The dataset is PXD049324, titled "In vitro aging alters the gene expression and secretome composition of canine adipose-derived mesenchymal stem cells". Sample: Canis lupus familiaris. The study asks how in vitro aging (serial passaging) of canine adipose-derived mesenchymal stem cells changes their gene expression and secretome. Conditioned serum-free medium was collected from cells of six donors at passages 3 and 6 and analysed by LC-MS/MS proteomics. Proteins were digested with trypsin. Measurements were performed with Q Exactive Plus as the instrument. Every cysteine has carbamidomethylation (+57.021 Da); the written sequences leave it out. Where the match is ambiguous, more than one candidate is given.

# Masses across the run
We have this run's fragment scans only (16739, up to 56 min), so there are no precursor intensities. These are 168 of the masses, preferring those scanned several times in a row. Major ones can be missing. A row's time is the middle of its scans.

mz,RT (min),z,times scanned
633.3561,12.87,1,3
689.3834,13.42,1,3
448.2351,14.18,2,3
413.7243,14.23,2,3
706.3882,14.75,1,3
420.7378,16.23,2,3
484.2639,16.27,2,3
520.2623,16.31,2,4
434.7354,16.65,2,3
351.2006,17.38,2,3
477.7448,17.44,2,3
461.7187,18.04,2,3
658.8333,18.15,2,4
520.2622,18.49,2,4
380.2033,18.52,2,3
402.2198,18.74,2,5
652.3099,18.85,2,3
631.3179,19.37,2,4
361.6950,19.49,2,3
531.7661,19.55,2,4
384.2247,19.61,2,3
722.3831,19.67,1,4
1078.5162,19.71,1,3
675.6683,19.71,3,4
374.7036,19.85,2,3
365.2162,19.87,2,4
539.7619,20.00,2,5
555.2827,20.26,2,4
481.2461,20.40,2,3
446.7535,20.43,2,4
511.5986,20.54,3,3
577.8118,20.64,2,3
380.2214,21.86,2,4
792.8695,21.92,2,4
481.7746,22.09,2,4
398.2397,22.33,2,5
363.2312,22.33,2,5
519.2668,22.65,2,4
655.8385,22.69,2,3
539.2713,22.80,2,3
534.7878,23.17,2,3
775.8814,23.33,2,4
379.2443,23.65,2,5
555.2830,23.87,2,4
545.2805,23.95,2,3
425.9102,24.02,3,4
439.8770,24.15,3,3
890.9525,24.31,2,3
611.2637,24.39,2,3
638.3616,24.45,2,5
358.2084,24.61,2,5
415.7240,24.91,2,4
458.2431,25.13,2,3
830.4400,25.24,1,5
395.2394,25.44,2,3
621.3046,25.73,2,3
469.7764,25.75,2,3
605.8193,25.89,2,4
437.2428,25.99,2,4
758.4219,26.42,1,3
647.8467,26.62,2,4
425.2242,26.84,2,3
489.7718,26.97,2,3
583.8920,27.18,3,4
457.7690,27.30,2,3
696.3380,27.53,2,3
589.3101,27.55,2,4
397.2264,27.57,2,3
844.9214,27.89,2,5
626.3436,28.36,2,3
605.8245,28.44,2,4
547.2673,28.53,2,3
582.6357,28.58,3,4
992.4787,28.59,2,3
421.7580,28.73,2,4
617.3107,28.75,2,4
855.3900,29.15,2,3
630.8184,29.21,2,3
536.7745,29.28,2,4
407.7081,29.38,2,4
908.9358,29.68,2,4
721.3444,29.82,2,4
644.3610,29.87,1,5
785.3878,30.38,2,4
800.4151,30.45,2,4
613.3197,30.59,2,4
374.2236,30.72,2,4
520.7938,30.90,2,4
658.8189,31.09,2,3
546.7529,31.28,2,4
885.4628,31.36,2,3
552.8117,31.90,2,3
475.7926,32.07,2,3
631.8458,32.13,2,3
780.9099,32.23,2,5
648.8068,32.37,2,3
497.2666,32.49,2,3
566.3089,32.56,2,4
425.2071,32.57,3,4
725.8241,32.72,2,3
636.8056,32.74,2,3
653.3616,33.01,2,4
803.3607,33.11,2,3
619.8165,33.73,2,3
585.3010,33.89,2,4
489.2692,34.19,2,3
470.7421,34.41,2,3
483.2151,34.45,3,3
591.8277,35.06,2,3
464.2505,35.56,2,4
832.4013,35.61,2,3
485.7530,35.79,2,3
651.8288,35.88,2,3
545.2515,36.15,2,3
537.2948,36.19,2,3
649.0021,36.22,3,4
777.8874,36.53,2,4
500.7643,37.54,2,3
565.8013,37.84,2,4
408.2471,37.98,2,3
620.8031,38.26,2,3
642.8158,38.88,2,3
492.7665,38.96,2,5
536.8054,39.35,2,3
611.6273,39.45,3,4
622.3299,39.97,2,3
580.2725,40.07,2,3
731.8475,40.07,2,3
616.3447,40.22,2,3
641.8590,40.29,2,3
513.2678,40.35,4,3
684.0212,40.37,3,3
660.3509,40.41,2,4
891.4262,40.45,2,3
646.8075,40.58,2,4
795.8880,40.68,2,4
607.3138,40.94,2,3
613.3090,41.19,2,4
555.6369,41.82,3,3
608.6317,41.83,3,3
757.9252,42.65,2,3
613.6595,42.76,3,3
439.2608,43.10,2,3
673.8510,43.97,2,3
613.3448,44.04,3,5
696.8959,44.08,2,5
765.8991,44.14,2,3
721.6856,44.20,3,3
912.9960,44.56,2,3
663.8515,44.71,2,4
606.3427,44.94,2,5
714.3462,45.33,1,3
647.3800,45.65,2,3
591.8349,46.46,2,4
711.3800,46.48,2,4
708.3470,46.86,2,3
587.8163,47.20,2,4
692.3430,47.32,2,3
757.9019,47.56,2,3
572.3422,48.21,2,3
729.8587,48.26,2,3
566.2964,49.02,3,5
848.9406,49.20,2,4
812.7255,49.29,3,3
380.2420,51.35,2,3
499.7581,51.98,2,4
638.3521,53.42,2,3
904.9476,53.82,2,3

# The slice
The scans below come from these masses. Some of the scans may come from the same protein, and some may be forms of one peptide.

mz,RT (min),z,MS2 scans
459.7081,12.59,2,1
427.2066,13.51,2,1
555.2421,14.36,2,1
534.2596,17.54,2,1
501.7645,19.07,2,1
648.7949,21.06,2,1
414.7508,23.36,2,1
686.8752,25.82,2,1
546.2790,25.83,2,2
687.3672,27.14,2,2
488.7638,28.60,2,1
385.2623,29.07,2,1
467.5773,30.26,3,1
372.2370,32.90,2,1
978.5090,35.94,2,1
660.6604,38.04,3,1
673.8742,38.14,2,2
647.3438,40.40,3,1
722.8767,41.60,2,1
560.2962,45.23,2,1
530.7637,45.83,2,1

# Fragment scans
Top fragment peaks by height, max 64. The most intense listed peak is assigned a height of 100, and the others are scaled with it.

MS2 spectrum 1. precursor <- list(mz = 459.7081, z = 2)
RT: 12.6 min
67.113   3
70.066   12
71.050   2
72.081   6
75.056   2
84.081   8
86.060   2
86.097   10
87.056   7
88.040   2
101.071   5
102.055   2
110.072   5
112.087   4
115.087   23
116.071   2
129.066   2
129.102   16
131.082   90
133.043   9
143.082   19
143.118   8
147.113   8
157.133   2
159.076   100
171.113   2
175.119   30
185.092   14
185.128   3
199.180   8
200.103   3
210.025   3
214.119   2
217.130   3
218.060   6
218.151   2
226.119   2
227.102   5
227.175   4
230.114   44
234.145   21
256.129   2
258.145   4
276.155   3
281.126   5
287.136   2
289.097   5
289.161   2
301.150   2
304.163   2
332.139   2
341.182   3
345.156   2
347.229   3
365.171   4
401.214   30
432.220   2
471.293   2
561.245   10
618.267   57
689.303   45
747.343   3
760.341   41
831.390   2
Possible peptides:
  SAAAGCPER [99%]
Marked peaks: y1+ (175.119) | y2+ (304.163) | y3+ (401.214) | y4+ (561.245) | y4++ (281.126) | y5+ (618.267) | y6+ (689.303) | y6++ (345.156) | y7+ (760.341) | b2+ (159.076) | b3+ (230.114) | b4+ (301.150) | y2-NH3+ (287.136) | a2+ (131.082) | int(AG-CO) (101.071) | int(AA-CO) (115.087) | int(AG) (129.066) | int(AA) (143.082) | int(AAG) (200.103) | int(AAA) (214.119) | int(GC) (218.060) | int(PE) (227.102) | int(AGC) (289.097) | imm. P (70.066) | imm. E (102.055) | imm. R-NH3 (112.087) | imm. C(cam) (133.043)

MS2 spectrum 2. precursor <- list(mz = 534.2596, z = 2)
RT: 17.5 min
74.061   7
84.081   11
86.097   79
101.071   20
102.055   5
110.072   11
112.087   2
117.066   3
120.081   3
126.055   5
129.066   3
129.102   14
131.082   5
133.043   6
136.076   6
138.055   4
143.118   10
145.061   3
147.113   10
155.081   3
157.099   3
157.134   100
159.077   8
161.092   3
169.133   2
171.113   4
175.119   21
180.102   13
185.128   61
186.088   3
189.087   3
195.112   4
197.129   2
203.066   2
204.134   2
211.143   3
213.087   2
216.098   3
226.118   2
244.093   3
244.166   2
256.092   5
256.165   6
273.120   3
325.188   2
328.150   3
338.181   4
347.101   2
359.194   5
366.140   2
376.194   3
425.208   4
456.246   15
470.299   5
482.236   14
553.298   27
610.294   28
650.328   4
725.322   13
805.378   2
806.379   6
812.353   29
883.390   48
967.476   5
Possible peptides:
  ALASDQGSYR [99%]
Marked peaks: y1+ (175.119) | y2+ (338.181) | y4+ (482.236) | y5+ (610.294) | y6+ (725.322) | y7+ (812.353) | y8+ (883.390) | b2+ (185.128) | b3+ (256.165) | b4-H2O+ (325.188) | a2+ (157.134) | int(GS-CO) (117.066) | int(AS-CO) (131.082) | int(GS) (145.061) | int(AS) (159.077) | int(QG) (186.088) | int(SD) (203.066) | int(DQ-CO) (216.098) | int(DQ) (244.093) | int(QGS) (273.120) | imm. L/I (86.097) | imm. Q (101.071) | imm. R-NH3 (112.087) | imm. Y (136.076)

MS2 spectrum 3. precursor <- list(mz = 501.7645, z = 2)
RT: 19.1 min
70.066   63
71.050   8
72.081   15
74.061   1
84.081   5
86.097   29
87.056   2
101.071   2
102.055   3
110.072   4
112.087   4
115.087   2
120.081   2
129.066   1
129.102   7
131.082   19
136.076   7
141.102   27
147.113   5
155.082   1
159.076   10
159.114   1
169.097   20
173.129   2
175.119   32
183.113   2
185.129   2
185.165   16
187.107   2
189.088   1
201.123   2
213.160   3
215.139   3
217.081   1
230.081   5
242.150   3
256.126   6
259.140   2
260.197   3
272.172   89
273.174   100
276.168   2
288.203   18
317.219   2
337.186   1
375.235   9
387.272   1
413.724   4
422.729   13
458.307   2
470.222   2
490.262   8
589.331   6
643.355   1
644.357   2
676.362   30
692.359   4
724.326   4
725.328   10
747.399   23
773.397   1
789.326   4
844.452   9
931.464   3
Possible peptides:
  SAPASVDVTR [99%]
Marked peaks: y1+ (175.119) | y2+ (276.168) | y3+ (375.235) | y4+ (490.262) | y5+ (589.331) | y6+ (676.362) | y7+ (747.399) | y8+ (844.452) | y8++ (422.729) | b2+ (159.076) | b3+ (256.126) | y2-NH3+ (259.140) | y8-H2O++ (413.724) | a2+ (131.082) | int(PASVD) (470.222) | imm. P (70.066) | imm. V (72.081) | imm. T (74.061) | imm. R-NH3 (112.087)

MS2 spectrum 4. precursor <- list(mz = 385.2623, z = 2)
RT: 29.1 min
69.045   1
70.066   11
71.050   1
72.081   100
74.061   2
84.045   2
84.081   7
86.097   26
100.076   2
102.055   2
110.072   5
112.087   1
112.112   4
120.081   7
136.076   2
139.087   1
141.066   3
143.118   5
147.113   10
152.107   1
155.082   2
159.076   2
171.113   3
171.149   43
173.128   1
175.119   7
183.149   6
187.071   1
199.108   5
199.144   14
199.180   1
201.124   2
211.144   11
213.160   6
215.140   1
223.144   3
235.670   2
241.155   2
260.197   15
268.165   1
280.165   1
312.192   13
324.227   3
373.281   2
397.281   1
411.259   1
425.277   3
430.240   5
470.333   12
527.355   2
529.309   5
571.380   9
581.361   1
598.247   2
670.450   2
Possible peptides:
  VVTPIIK [98%]
Marked peaks: y1+ (147.113) | y2+ (260.197) | y3+ (373.281) | y4+ (470.333) | y4++ (235.670) | y5+ (571.380) | y6+ (670.450) | b2+ (199.144) | a2+ (171.149) | int(TP-CO) (171.113) | int(VT-CO) (173.128) | int(PI-CO) (183.149) | int(TP) (199.108) | int(VT) (201.124) | int(PI) (211.144) | int(TPI) (312.192) | int(PII) (324.227) | int(VTPI) (411.259) | int(TPII) (425.277) | imm. P (70.066) | imm. V (72.081) | imm. T (74.061) | imm. K-NH3 (84.081) | imm. L/I (86.097)

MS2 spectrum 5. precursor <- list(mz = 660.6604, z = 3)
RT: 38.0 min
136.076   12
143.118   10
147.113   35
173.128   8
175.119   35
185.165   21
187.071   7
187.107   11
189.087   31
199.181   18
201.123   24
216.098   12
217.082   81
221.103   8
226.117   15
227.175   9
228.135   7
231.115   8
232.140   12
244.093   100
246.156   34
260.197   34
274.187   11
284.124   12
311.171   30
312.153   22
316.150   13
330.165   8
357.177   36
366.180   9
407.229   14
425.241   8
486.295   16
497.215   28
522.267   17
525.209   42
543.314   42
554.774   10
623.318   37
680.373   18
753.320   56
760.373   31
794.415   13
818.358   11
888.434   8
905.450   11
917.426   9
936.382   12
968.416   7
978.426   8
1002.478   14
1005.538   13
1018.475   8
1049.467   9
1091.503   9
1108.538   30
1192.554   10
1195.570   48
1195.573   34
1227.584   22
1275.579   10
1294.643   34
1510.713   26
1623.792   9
Possible peptides:
  ENLISEVSGEQNHGPEIK [99%]
Marked peaks: y1+ (147.113) | y2+ (260.197) | y4+ (486.295) | y5+ (543.314) | y6+ (680.373) | y7+ (794.415) | y10+ (1108.538) | y10++ (554.774) | y11+ (1195.570) | y12+ (1294.643) | y14+ (1510.713) | y15+ (1623.792) | b2+ (244.093) | b3+ (357.177) | b17++ (917.426) | y8-NH3+ (905.450) | y10-NH3+ (1091.503) | a2+ (216.098) | int(GPE) (284.124) | int(ISE-H2O) (312.153) | int(SEV) (316.150) | int(ISE) (330.165)

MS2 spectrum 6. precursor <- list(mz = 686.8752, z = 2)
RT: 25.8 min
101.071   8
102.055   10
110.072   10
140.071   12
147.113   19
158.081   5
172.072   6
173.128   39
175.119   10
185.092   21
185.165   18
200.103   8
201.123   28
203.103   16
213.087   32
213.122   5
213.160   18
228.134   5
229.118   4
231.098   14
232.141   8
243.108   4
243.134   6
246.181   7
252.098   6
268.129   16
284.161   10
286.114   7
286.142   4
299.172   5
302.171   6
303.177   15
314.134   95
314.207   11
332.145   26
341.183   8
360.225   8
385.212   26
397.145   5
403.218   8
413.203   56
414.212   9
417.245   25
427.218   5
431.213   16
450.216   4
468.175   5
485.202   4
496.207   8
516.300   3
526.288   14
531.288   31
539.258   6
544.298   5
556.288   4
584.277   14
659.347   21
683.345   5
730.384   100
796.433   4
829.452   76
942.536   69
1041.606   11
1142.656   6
Possible peptides:
  ETTVLVAQNGNVK [99%]
Marked peaks: y1+ (147.113) | y2+ (246.181) | y3+ (360.225) | y4+ (417.245) | y5+ (531.288) | y6+ (659.347) | y7+ (730.384) | y8+ (829.452) | y9+ (942.536) | y10+ (1041.606) | y11+ (1142.656) | b2+ (231.098) | b3+ (332.145) | b4+ (431.213) | b5+ (544.298) | b2-H2O+ (213.087) | b3-H2O+ (314.134) | b4-H2O+ (413.203) | b5-H2O+ (526.288) | a1+ (102.055) | a2+ (203.103) | a4+ (403.218) | a5+ (516.300) | int(NG) (172.072) | int(TV-CO) (173.128) | int(VL-CO) (185.165) | int(AQ) (200.103) | int(TV) (201.123) | int(VL) (213.160) | int(QN) (243.108) | int(TTV-H2O) (284.161) | int(NGN) (286.114) | int(VAQ) (299.172) | int(TTV) (302.171) | int(TVL) (314.207) | imm. Q (101.071)

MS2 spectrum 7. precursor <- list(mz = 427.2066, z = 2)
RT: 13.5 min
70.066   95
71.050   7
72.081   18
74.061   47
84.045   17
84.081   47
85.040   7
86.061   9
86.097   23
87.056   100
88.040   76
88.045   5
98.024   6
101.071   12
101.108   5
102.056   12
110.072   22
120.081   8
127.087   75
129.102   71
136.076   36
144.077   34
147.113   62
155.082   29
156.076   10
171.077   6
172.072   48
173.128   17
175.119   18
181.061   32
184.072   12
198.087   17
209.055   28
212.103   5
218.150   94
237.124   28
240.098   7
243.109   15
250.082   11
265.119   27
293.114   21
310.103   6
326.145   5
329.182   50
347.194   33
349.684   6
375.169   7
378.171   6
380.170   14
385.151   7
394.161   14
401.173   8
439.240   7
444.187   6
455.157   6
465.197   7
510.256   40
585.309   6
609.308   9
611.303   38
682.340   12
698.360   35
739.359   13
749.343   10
Possible peptides:
  NGATYEAK [99%]
Marked peaks: y1+ (147.113) | y2+ (218.150) | y3+ (347.194) | y4+ (510.256) | y5+ (611.303) | y6+ (682.340) | y7+ (739.359) | b2+ (172.072) | b3+ (243.109) | y1-H2O+ (129.102) | y3-H2O+ (329.182) | b4-H2O+ (326.145) | a1+ (87.056) | a2+ (144.077) | int(TYE) (394.161) | int(ATYE) (465.197) | imm. T (74.061) | imm. E-H2O (84.045) | imm. K-NH3 (84.081) | imm. K (101.108) | imm. E (102.056) | imm. Y (136.076)

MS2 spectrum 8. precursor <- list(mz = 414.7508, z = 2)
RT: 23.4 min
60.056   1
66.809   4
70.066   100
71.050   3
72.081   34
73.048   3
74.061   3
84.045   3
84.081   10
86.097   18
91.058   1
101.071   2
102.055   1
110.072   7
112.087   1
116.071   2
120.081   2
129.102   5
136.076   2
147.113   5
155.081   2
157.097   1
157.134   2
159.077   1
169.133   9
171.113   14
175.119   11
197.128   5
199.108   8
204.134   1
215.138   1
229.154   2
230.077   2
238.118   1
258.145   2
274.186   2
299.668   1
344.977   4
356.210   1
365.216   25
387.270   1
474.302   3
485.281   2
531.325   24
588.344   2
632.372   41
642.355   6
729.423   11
Possible peptides:
  VPTGSLVR [99%]
Marked peaks: y1+ (175.119) | y2+ (274.186) | y3+ (387.270) | y4+ (474.302) | y5+ (531.325) | y6+ (632.372) | y7+ (729.423) | y7++ (365.216) | b2+ (197.128) | y7-H2O++ (356.210) | a2+ (169.133) | int(TG) (159.077) | int(PT-CO) (171.113) | int(PT) (199.108) | int(GSL) (258.145) | imm. P (70.066) | imm. V (72.081) | imm. T (74.061) | imm. L/I (86.097) | imm. R-NH3 (112.087)

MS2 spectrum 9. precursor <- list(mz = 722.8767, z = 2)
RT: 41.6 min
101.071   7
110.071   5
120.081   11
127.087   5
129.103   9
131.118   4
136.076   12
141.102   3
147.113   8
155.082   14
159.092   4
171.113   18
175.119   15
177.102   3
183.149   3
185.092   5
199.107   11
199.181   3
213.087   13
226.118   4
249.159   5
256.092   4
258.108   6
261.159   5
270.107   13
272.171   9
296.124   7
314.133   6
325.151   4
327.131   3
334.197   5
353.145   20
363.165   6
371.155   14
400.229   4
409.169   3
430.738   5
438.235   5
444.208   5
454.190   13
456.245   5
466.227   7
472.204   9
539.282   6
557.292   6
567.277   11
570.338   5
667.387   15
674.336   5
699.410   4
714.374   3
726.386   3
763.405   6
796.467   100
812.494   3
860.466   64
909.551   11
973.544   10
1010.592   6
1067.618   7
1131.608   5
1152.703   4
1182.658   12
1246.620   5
Possible peptides:
  TPDGTLPGSLM[Oxidation]LAR [99%]
Marked peaks: y1+ (175.119) | y7+ (763.405) | y8+ (860.466) | y8++ (430.738) | y9+ (973.544) | y11+ (1131.608) | b2+ (199.107) | b3+ (314.133) | b4+ (371.155) | b5+ (472.204) | y7-CH4SO+ (699.410) | y8-CH4SO+ (796.467) | y9-CH4SO+ (909.551) | y10-CH4SO+ (1010.592) | y11-CH4SO+ (1067.618) | b3-H2O+ (296.124) | b4-H2O+ (353.145) | b5-H2O+ (454.190) | b6-H2O+ (567.277) | a2+ (171.113) | a5+ (444.208) | parent-NH3++ (714.374) | int(PDG) (270.107)

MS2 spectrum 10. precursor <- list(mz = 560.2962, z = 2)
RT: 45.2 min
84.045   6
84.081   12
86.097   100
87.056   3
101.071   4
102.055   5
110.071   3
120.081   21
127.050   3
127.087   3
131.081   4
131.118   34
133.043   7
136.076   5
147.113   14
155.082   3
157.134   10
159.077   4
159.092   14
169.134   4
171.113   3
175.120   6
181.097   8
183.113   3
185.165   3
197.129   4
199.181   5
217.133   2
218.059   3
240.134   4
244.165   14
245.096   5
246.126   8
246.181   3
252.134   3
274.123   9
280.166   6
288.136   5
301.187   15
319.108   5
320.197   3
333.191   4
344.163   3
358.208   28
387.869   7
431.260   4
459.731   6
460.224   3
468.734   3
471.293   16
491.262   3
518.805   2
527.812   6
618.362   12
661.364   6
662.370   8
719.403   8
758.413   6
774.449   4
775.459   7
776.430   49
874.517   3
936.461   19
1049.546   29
Possible peptides: not identified

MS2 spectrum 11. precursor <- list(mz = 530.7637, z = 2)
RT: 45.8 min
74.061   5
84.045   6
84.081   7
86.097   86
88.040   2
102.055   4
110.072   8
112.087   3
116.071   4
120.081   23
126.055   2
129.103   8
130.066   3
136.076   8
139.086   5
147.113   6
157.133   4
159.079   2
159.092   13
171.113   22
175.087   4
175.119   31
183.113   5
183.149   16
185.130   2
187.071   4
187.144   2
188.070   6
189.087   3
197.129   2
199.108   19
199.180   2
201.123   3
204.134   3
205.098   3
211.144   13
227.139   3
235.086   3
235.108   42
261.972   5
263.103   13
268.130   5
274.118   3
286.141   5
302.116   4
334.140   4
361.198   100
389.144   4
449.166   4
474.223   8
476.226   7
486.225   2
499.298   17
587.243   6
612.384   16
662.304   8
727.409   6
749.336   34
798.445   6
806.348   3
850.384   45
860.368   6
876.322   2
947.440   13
Possible peptides:
  LPTSWDWR [99%]
Marked peaks: y1+ (175.119) | y2+ (361.198) | y3+ (476.226) | y4+ (662.304) | y5+ (749.336) | y6+ (850.384) | y7+ (947.440) | y7++ (474.223) | b2+ (211.144) | a2+ (183.149) | int(PT-CO) (171.113) | int(TS) (189.087) | int(PT) (199.108) | int(PTS-H2O) (268.130) | int(SW) (274.118) | int(PTS) (286.141) | int(WD) (302.116) | int(SWD) (389.144) | int(PTSWD) (587.243) | imm. T (74.061) | imm. L/I (86.097) | imm. D (88.040) | imm. R-NH3 (112.087) | imm. W (159.092)
Probably co-isolated: DFADIPNLR/2 at m/z 530.78, with b2+ (263.103) | b3+ (334.140) | b4+ (449.166) | y4+ (499.298) | y5+ (612.384) | y6+ (727.409) | y7+ (798.445)

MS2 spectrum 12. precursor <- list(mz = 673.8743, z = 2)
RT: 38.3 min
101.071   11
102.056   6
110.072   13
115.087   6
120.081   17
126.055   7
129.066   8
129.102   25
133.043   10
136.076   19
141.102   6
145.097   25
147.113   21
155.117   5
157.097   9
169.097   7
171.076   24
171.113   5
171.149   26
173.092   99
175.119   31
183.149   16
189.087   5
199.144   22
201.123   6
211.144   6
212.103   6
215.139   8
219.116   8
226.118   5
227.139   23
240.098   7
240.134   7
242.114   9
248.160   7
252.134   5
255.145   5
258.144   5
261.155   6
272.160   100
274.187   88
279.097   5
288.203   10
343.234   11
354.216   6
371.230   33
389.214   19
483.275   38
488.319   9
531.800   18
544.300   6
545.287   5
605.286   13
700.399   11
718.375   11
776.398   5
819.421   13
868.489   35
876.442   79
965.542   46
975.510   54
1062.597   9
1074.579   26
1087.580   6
Possible peptides:
  VGAGPPPAPDLSLR [98%]
Marked peaks: y1+ (175.119) | y2+ (288.203) | y4+ (488.319) | y6+ (700.399) | y8+ (868.489) | y9+ (965.542) | y9++ (483.275) | y10+ (1062.597) | y10++ (531.800) | b2+ (157.097) | a2+ (129.102) | int(AGP) (226.118) | int(GPP) (252.134)
Probably co-isolated: TAVVVGTITDDVR/2 at m/z 673.37, with b2+ (173.092) | b3+ (272.160) | y2+ (274.187) | b4+ (371.230) | y3+ (389.214) | y5+ (605.286) | y6+ (718.375) | y7+ (819.421) | y8+ (876.442) | y9+ (975.510) | y10+ (1074.579)

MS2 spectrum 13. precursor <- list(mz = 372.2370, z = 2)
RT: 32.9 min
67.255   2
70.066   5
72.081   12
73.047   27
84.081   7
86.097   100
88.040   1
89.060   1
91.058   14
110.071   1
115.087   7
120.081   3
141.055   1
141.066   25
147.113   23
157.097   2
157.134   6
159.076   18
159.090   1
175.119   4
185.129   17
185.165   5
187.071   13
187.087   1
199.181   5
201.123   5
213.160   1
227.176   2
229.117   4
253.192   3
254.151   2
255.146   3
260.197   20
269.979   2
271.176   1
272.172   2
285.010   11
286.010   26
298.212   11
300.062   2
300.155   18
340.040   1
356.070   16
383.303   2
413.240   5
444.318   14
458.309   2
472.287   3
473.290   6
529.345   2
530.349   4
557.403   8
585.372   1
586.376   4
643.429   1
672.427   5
Possible peptides:
  ADIALIK [90%]
Marked peaks: y1+ (147.113) | y2+ (260.197) | y4+ (444.318) | y5+ (557.403) | y6+ (672.427) | b2+ (187.071) | b3+ (300.155) | a2+ (159.076) | int(IA-CO) (157.134) | int(IA) (185.129) | int(LI-CO) (199.181) | int(DI-CO) (201.123) | int(LI) (227.176) | int(DI) (229.117) | int(IAL) (298.212) | int(DIAL) (413.240) | imm. K-NH3 (84.081) | imm. L/I (86.097) | imm. D (88.040)

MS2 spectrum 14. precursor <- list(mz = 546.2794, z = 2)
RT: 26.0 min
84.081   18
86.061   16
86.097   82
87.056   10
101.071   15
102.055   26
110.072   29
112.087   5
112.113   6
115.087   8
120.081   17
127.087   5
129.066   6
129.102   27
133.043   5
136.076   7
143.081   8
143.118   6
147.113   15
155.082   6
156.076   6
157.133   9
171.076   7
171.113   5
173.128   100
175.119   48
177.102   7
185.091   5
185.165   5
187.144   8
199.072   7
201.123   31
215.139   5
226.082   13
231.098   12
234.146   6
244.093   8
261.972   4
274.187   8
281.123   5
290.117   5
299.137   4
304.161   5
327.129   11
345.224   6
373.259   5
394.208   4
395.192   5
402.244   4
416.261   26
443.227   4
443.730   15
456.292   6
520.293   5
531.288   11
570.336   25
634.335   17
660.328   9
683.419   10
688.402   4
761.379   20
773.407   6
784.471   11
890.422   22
Possible peptides:
  ENTLNM[Oxidation]VVR [99%]
Marked peaks: y1+ (175.119) | y2+ (274.187) | y3+ (373.259) | y4+ (520.293) | y5+ (634.335) | b2+ (244.093) | y4-CH4SO+ (456.292) | y5-CH4SO+ (570.336) | y6-CH4SO+ (683.419) | y7-CH4SO+ (784.471) | b2-H2O+ (226.082) | b3-H2O+ (327.129) | a1+ (102.055) | int(NTLN) (443.227) | imm. L/I (86.097) | imm. N (87.056) | imm. R-NH3 (112.087)

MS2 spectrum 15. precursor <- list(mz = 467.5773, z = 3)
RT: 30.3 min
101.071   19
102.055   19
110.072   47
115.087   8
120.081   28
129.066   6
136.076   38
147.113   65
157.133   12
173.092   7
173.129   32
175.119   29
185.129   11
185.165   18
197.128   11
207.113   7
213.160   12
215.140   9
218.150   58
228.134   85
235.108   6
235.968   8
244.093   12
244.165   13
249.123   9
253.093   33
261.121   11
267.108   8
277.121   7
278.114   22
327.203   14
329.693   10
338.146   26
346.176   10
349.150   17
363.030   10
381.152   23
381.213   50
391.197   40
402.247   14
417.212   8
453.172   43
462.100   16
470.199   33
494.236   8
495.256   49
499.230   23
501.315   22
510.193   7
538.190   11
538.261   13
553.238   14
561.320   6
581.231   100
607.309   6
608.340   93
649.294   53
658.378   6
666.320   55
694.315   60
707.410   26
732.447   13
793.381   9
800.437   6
Possible peptides:
  AEHDQLVLNYAK [99%]
Marked peaks: y1+ (147.113) | y2+ (218.150) | y3+ (381.213) | y4+ (495.256) | y5+ (608.340) | y6+ (707.410) | b3+ (338.146) | b4+ (453.172) | b5+ (581.231) | b6+ (694.315) | b7+ (793.381) | a2+ (173.092) | a5+ (553.238) | a6+ (666.320) | int(LV-CO) (185.165) | int(YA-CO) (207.113) | int(LV) (213.160) | int(LN) (228.134) | int(YA) (235.108) | int(DQ) (244.093) | int(HD) (253.093) | int(EH) (267.108) | int(NY) (278.114) | int(VLN) (327.203) | int(NYA) (349.150) | int(HDQ) (381.152) | int(LNY) (391.197) | int(HDQL) (494.236) | int(EHDQ) (510.193) | imm. Q (101.071) | imm. E (102.055) | imm. H (110.072) | imm. Y (136.076)

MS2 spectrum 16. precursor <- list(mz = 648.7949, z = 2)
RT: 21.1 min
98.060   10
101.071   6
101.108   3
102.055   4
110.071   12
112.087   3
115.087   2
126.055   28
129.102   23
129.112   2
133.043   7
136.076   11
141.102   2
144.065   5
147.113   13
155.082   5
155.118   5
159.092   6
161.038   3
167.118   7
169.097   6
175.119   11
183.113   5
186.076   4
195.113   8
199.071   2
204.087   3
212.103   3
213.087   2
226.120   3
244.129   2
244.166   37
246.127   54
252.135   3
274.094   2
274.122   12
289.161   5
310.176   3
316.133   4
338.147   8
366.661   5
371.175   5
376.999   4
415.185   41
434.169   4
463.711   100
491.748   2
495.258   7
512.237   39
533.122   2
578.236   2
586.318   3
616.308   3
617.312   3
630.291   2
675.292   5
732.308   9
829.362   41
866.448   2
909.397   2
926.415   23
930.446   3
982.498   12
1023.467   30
Possible peptides:
  CLPPPGPCEGGR [99%]
Marked peaks: y1+ (175.119) | y3+ (289.161) | y5+ (578.236) | y6+ (675.292) | y6++ (338.147) | y7+ (732.308) | y7++ (366.661) | y8+ (829.362) | y8++ (415.185) | y9+ (926.415) | y9++ (463.711) | y10+ (1023.467) | y10++ (512.237) | b2+ (274.122) | b3+ (371.175) | a1+ (133.043) | a2+ (246.127) | int(PG) (155.082) | int(PP-CO) (167.118) | int(PP) (195.113) | int(PPG) (252.135) | imm. E (102.055) | imm. R-NH3 (112.087) | imm. R (129.112)

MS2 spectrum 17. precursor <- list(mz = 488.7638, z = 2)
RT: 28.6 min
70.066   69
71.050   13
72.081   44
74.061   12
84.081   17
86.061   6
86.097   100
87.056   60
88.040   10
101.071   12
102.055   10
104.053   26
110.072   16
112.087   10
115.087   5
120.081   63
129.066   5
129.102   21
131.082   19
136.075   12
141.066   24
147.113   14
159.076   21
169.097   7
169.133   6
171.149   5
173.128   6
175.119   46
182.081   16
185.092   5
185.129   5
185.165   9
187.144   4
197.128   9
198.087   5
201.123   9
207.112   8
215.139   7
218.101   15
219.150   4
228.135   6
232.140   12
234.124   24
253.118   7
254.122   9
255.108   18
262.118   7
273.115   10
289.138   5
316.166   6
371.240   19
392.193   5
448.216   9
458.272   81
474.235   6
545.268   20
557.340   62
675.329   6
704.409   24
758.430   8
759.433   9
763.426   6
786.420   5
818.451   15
Possible peptides:
  GTNFVSPVR [99%]
Marked peaks: y1+ (175.119) | y3+ (371.240) | y4+ (458.272) | y5+ (557.340) | y6+ (704.409) | y7+ (818.451) | b2+ (159.076) | b2-H2O+ (141.066) | b3-H2O+ (255.108) | a2+ (131.082) | int(PV-CO) (169.133) | int(SP) (185.092) | int(PV) (197.128) | int(NF-CO) (234.124) | int(NF) (262.118) | int(NFVS) (448.216) | imm. P (70.066) | imm. V (72.081) | imm. T (74.061) | imm. N (87.056) | imm. R-NH3 (112.087) | imm. F (120.081)

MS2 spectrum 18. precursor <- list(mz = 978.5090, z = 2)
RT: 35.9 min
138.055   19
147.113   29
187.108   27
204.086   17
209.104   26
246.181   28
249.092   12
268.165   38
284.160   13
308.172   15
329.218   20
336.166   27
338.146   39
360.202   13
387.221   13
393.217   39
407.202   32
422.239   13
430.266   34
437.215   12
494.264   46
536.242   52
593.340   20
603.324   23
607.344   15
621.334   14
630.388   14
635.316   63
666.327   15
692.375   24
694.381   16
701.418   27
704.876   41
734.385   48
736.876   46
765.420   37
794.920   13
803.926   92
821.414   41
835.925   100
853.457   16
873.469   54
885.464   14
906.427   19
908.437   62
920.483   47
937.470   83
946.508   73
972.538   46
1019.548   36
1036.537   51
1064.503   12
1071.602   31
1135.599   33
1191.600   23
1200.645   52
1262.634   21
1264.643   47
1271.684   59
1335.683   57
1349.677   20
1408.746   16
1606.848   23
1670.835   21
Possible peptides:
  VSVPTHAEVVGDASLTM[Oxidation]VK [99%]
Marked peaks: y1+ (147.113) | y2+ (246.181) | y3+ (393.217) | y4+ (494.264) | y5+ (607.344) | y6+ (694.381) | y7+ (765.420) | y9+ (937.470) | y10+ (1036.537) | y11+ (1135.599) | y12+ (1264.643) | y13+ (1335.683) | y14++ (736.876) | y16+ (1670.835) | y16++ (835.925) | y17++ (885.464) | b2+ (187.108) | b6+ (621.334) | b7+ (692.375) | b8+ (821.414) | b9+ (920.483) | b10+ (1019.548) | b12+ (1191.600) | b13+ (1262.634) | b14+ (1349.677) | y3-CH4SO+ (329.218) | y4-CH4SO+ (430.266) | y7-CH4SO+ (701.418) | y9-CH4SO+ (873.469) | y10-CH4SO+ (972.538) | y11-CH4SO+ (1071.602) | y12-CH4SO+ (1200.645) | y13-CH4SO+ (1271.684) | y14-CH4SO+ (1408.746) | y14-CH4SO++ (704.876) | y16-CH4SO+ (1606.848) | y16-CH4SO++ (803.926) | y17-CH4SO++ (853.457) | b3-H2O+ (268.165) | b6-H2O+ (603.324) | b14-H2O++ (666.327) | a6+ (593.340) | parent-CH4SO++ (946.508) | int(HA) (209.104) | int(TM[Oxidation]) (249.092) | int(SVP) (284.160) | int(PTH) (336.166) | int(HAE) (338.146) | int(PTHA) (407.202) | int(HAEV) (437.215) | int(PTHAE) (536.242) | int(PTHAEV) (635.316)

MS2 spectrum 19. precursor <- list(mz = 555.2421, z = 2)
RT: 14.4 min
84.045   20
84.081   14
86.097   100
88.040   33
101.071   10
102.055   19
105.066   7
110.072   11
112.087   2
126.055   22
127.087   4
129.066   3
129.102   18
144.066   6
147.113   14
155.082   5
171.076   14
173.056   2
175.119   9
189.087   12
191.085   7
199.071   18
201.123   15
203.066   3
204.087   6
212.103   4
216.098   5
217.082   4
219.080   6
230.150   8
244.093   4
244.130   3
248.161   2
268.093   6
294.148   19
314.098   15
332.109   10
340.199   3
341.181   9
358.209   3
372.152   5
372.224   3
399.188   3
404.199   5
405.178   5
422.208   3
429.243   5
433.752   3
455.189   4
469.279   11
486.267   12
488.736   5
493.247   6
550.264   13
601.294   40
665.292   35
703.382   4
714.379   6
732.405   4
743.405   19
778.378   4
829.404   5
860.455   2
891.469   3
Possible peptides:
  ESDLN[Deamidated]GAQM[Oxidation]K [99%]
Marked peaks: y1+ (147.113) | y2+ (294.148) | y3+ (422.208) | y4+ (493.247) | y5+ (550.264) | y6+ (665.292) | y7+ (778.378) | b2+ (217.082) | b3+ (332.109) | y1-H2O+ (129.102) | y2-CH4SO+ (230.150) | y3-CH4SO+ (358.209) | y3-H2O+ (404.199) | y3-NH3+ (405.178) | y4-CH4SO+ (429.243) | y5-CH4SO+ (486.267) | y6-CH4SO+ (601.294) | y7-CH4SO+ (714.379) | y8-CH4SO+ (829.404) | b2-H2O+ (199.071) | b3-H2O+ (314.098) | a1+ (102.055) | a2+ (189.087) | int(GA) (129.066) | int(N[Deamidated]G) (173.056) | int(SD) (203.066) | int(N[Deamidated]GA) (244.093) | int(N[Deamidated]GAQ) (372.152) | imm. E-H2O (84.045) | imm. K-NH3 (84.081) | imm. L/I (86.097) | imm. D (88.040) | imm. Q (101.071)

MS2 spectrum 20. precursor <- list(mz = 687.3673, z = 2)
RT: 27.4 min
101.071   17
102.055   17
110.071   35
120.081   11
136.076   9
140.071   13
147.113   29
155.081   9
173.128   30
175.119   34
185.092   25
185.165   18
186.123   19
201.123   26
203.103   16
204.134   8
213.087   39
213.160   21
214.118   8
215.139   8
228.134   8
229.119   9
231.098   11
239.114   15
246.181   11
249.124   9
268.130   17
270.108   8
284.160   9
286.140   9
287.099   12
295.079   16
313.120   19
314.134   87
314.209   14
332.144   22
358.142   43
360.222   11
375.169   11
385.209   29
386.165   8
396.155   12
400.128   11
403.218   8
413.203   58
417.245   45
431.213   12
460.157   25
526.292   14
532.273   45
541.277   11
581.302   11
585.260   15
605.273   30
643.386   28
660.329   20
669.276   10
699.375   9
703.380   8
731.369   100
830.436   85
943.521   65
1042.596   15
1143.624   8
Compared with scan 6, this peptide measures about 0.98 Da heavier. The peaks in common include scan 6's b2+, b3+, b4+, y1+, y2+, y3+ and y4+. Shifted by that mass: scan 6's y5+ to 532.273, y6+ to 660.329, y7+ to 731.369, y8+ to 830.436, y9+ to 943.521.
Possible peptides:
  ETTVLVAQN[Deamidated]GNVK [99%]
Marked peaks: y1+ (147.113) | y2+ (246.181) | y3+ (360.222) | y4+ (417.245) | y5+ (532.273) | y6+ (660.329) | y7+ (731.369) | y8+ (830.436) | y9+ (943.521) | y10+ (1042.596) | b2+ (231.098) | b3+ (332.144) | b4+ (431.213) | b2-H2O+ (213.087) | b3-H2O+ (314.134) | b4-H2O+ (413.203) | b5-H2O+ (526.292) | a1+ (102.055) | a2+ (203.103) | a4+ (403.218) | int(TV-CO) (173.128) | int(VL-CO) (185.165) | int(NV-CO) (186.123) | int(TV) (201.123) | int(VL) (213.160) | int(NV) (214.118) | int(N[Deamidated]GN) (287.099) | int(TVL) (314.209) | int(N[Deamidated]GNV) (386.165) | imm. Q (101.071)

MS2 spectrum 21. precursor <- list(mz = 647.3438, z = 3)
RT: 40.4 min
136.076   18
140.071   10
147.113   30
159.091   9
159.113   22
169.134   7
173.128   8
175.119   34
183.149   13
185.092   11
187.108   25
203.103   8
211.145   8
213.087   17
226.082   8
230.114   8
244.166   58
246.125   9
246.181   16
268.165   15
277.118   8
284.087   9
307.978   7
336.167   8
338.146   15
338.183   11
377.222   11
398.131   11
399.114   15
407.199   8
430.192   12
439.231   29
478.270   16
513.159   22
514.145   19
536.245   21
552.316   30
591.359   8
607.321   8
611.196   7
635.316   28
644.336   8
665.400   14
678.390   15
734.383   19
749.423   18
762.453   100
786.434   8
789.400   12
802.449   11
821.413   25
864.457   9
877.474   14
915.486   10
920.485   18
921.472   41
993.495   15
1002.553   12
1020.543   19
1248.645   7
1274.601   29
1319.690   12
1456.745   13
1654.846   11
Against scan 18, this peptide measures about 15.99 Da lighter. Shared peaks include scan 18's b2+, b8+, b9+, y1+ and y2+. Shifted by that mass: scan 18's y3+ to 377.222, y4+ to 478.270, y5+ to 591.359, y6+ to 678.390, y7+ to 749.423.
Possible peptides:
  VSVPTHAEVVGDASLTMVK [99%]
Marked peaks: y1+ (147.113) | y2+ (246.181) | y3+ (377.222) | y4+ (478.270) | y5+ (591.359) | y6+ (678.390) | y7+ (749.423) | y8+ (864.457) | y9+ (921.472) | y10+ (1020.543) | y12+ (1248.645) | y13+ (1319.690) | y14+ (1456.745) | y16+ (1654.846) | b2+ (187.108) | b8+ (821.413) | b9+ (920.485) | b3-H2O+ (268.165) | a2+ (159.113) | int(PTH) (336.167) | int(HAE) (338.146) | int(PTHAE) (536.245) | int(PTHAEV) (635.316)

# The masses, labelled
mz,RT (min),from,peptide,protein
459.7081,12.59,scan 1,SAAAGCPER,HTRA1
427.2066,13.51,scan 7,NGATYEAK,HTRA1
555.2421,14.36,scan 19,ESDLN[Deamidated]GAQM[Oxidation]K,LMNB1
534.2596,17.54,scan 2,ALASDQGSYR,Prostaglandin F2 receptor negative regulator (A0A8C0SDY0)
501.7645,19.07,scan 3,SAPASVDVTR,Prostaglandin F2 receptor negative regulator (A0A8C0SDY0)
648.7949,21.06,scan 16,CLPPPGPCEGGR,HTRA1
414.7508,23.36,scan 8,VPTGSLVR,Prostaglandin F2 receptor negative regulator (A0A8C0SDY0)
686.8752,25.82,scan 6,ETTVLVAQNGNVK,VCAN
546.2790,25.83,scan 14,ENTLNM[Oxidation]VVR,HTRA1
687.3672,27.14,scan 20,ETTVLVAQN[Deamidated]GNVK,VCAN
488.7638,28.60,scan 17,GTNFVSPVR,CTSC
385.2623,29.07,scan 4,VVTPIIK,VCAN
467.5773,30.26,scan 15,AEHDQLVLNYAK,LMNB1
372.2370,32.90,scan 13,ADIALIK,HTRA1 (or a close relative)
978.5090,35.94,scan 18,VSVPTHAEVVGDASLTM[Oxidation]VK,VCAN
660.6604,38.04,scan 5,ENLISEVSGEQNHGPEIK,VCAN
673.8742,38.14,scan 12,VGAGPPPAPDLSLR,Prostaglandin F2 receptor negative regulator (A0A8C0SDY0)
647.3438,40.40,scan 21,VSVPTHAEVVGDASLTMVK,VCAN
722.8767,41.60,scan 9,TPDGTLPGSLM[Oxidation]LAR,Prostaglandin F2 receptor negative regulator (A0A8C0SDY0)
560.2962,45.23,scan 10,unknown,-
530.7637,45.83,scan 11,LPTSWDWR,CTSC

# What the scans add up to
- Scans 1, 7, 13, 14 and 16: 5 peptides of Serine protease HTRA1 (HTRA1, A0A8C0RQ32). These scans cover residues 37-45, 51-62, 239-246, 254-260 and 460-468 of its 485 residues. 1 of the peptides could also come from a close relative.
- Scans 2, 3, 8, 9 and 12: 5 peptides of Prostaglandin F2 receptor negative regulator (A0A8C0SDY0). These scans cover residues 26-33, 147-160, 237-246, 320-333 and 394-403 of its 896 residues.
- Scans 4, 5, 6, 18, 20 and 21: 4 peptides of Versican core protein (VCAN, A0A8P0NAS1). These scans cover residues 81-93, 102-120, 1917-1934 and 2250-2256 of its 3401 residues.
- Scans 11 and 17: 2 peptides of Dipeptidyl peptidase 1 (CTSC, O97578). These scans cover residues 204-211 and 215-223 of its 435 residues.
- Scans 15 and 19: 2 peptides of Lamin B1 (LMNB1, A0A8C0PAU8). These scans cover residues 112-123 and 125-134 of its 601 residues.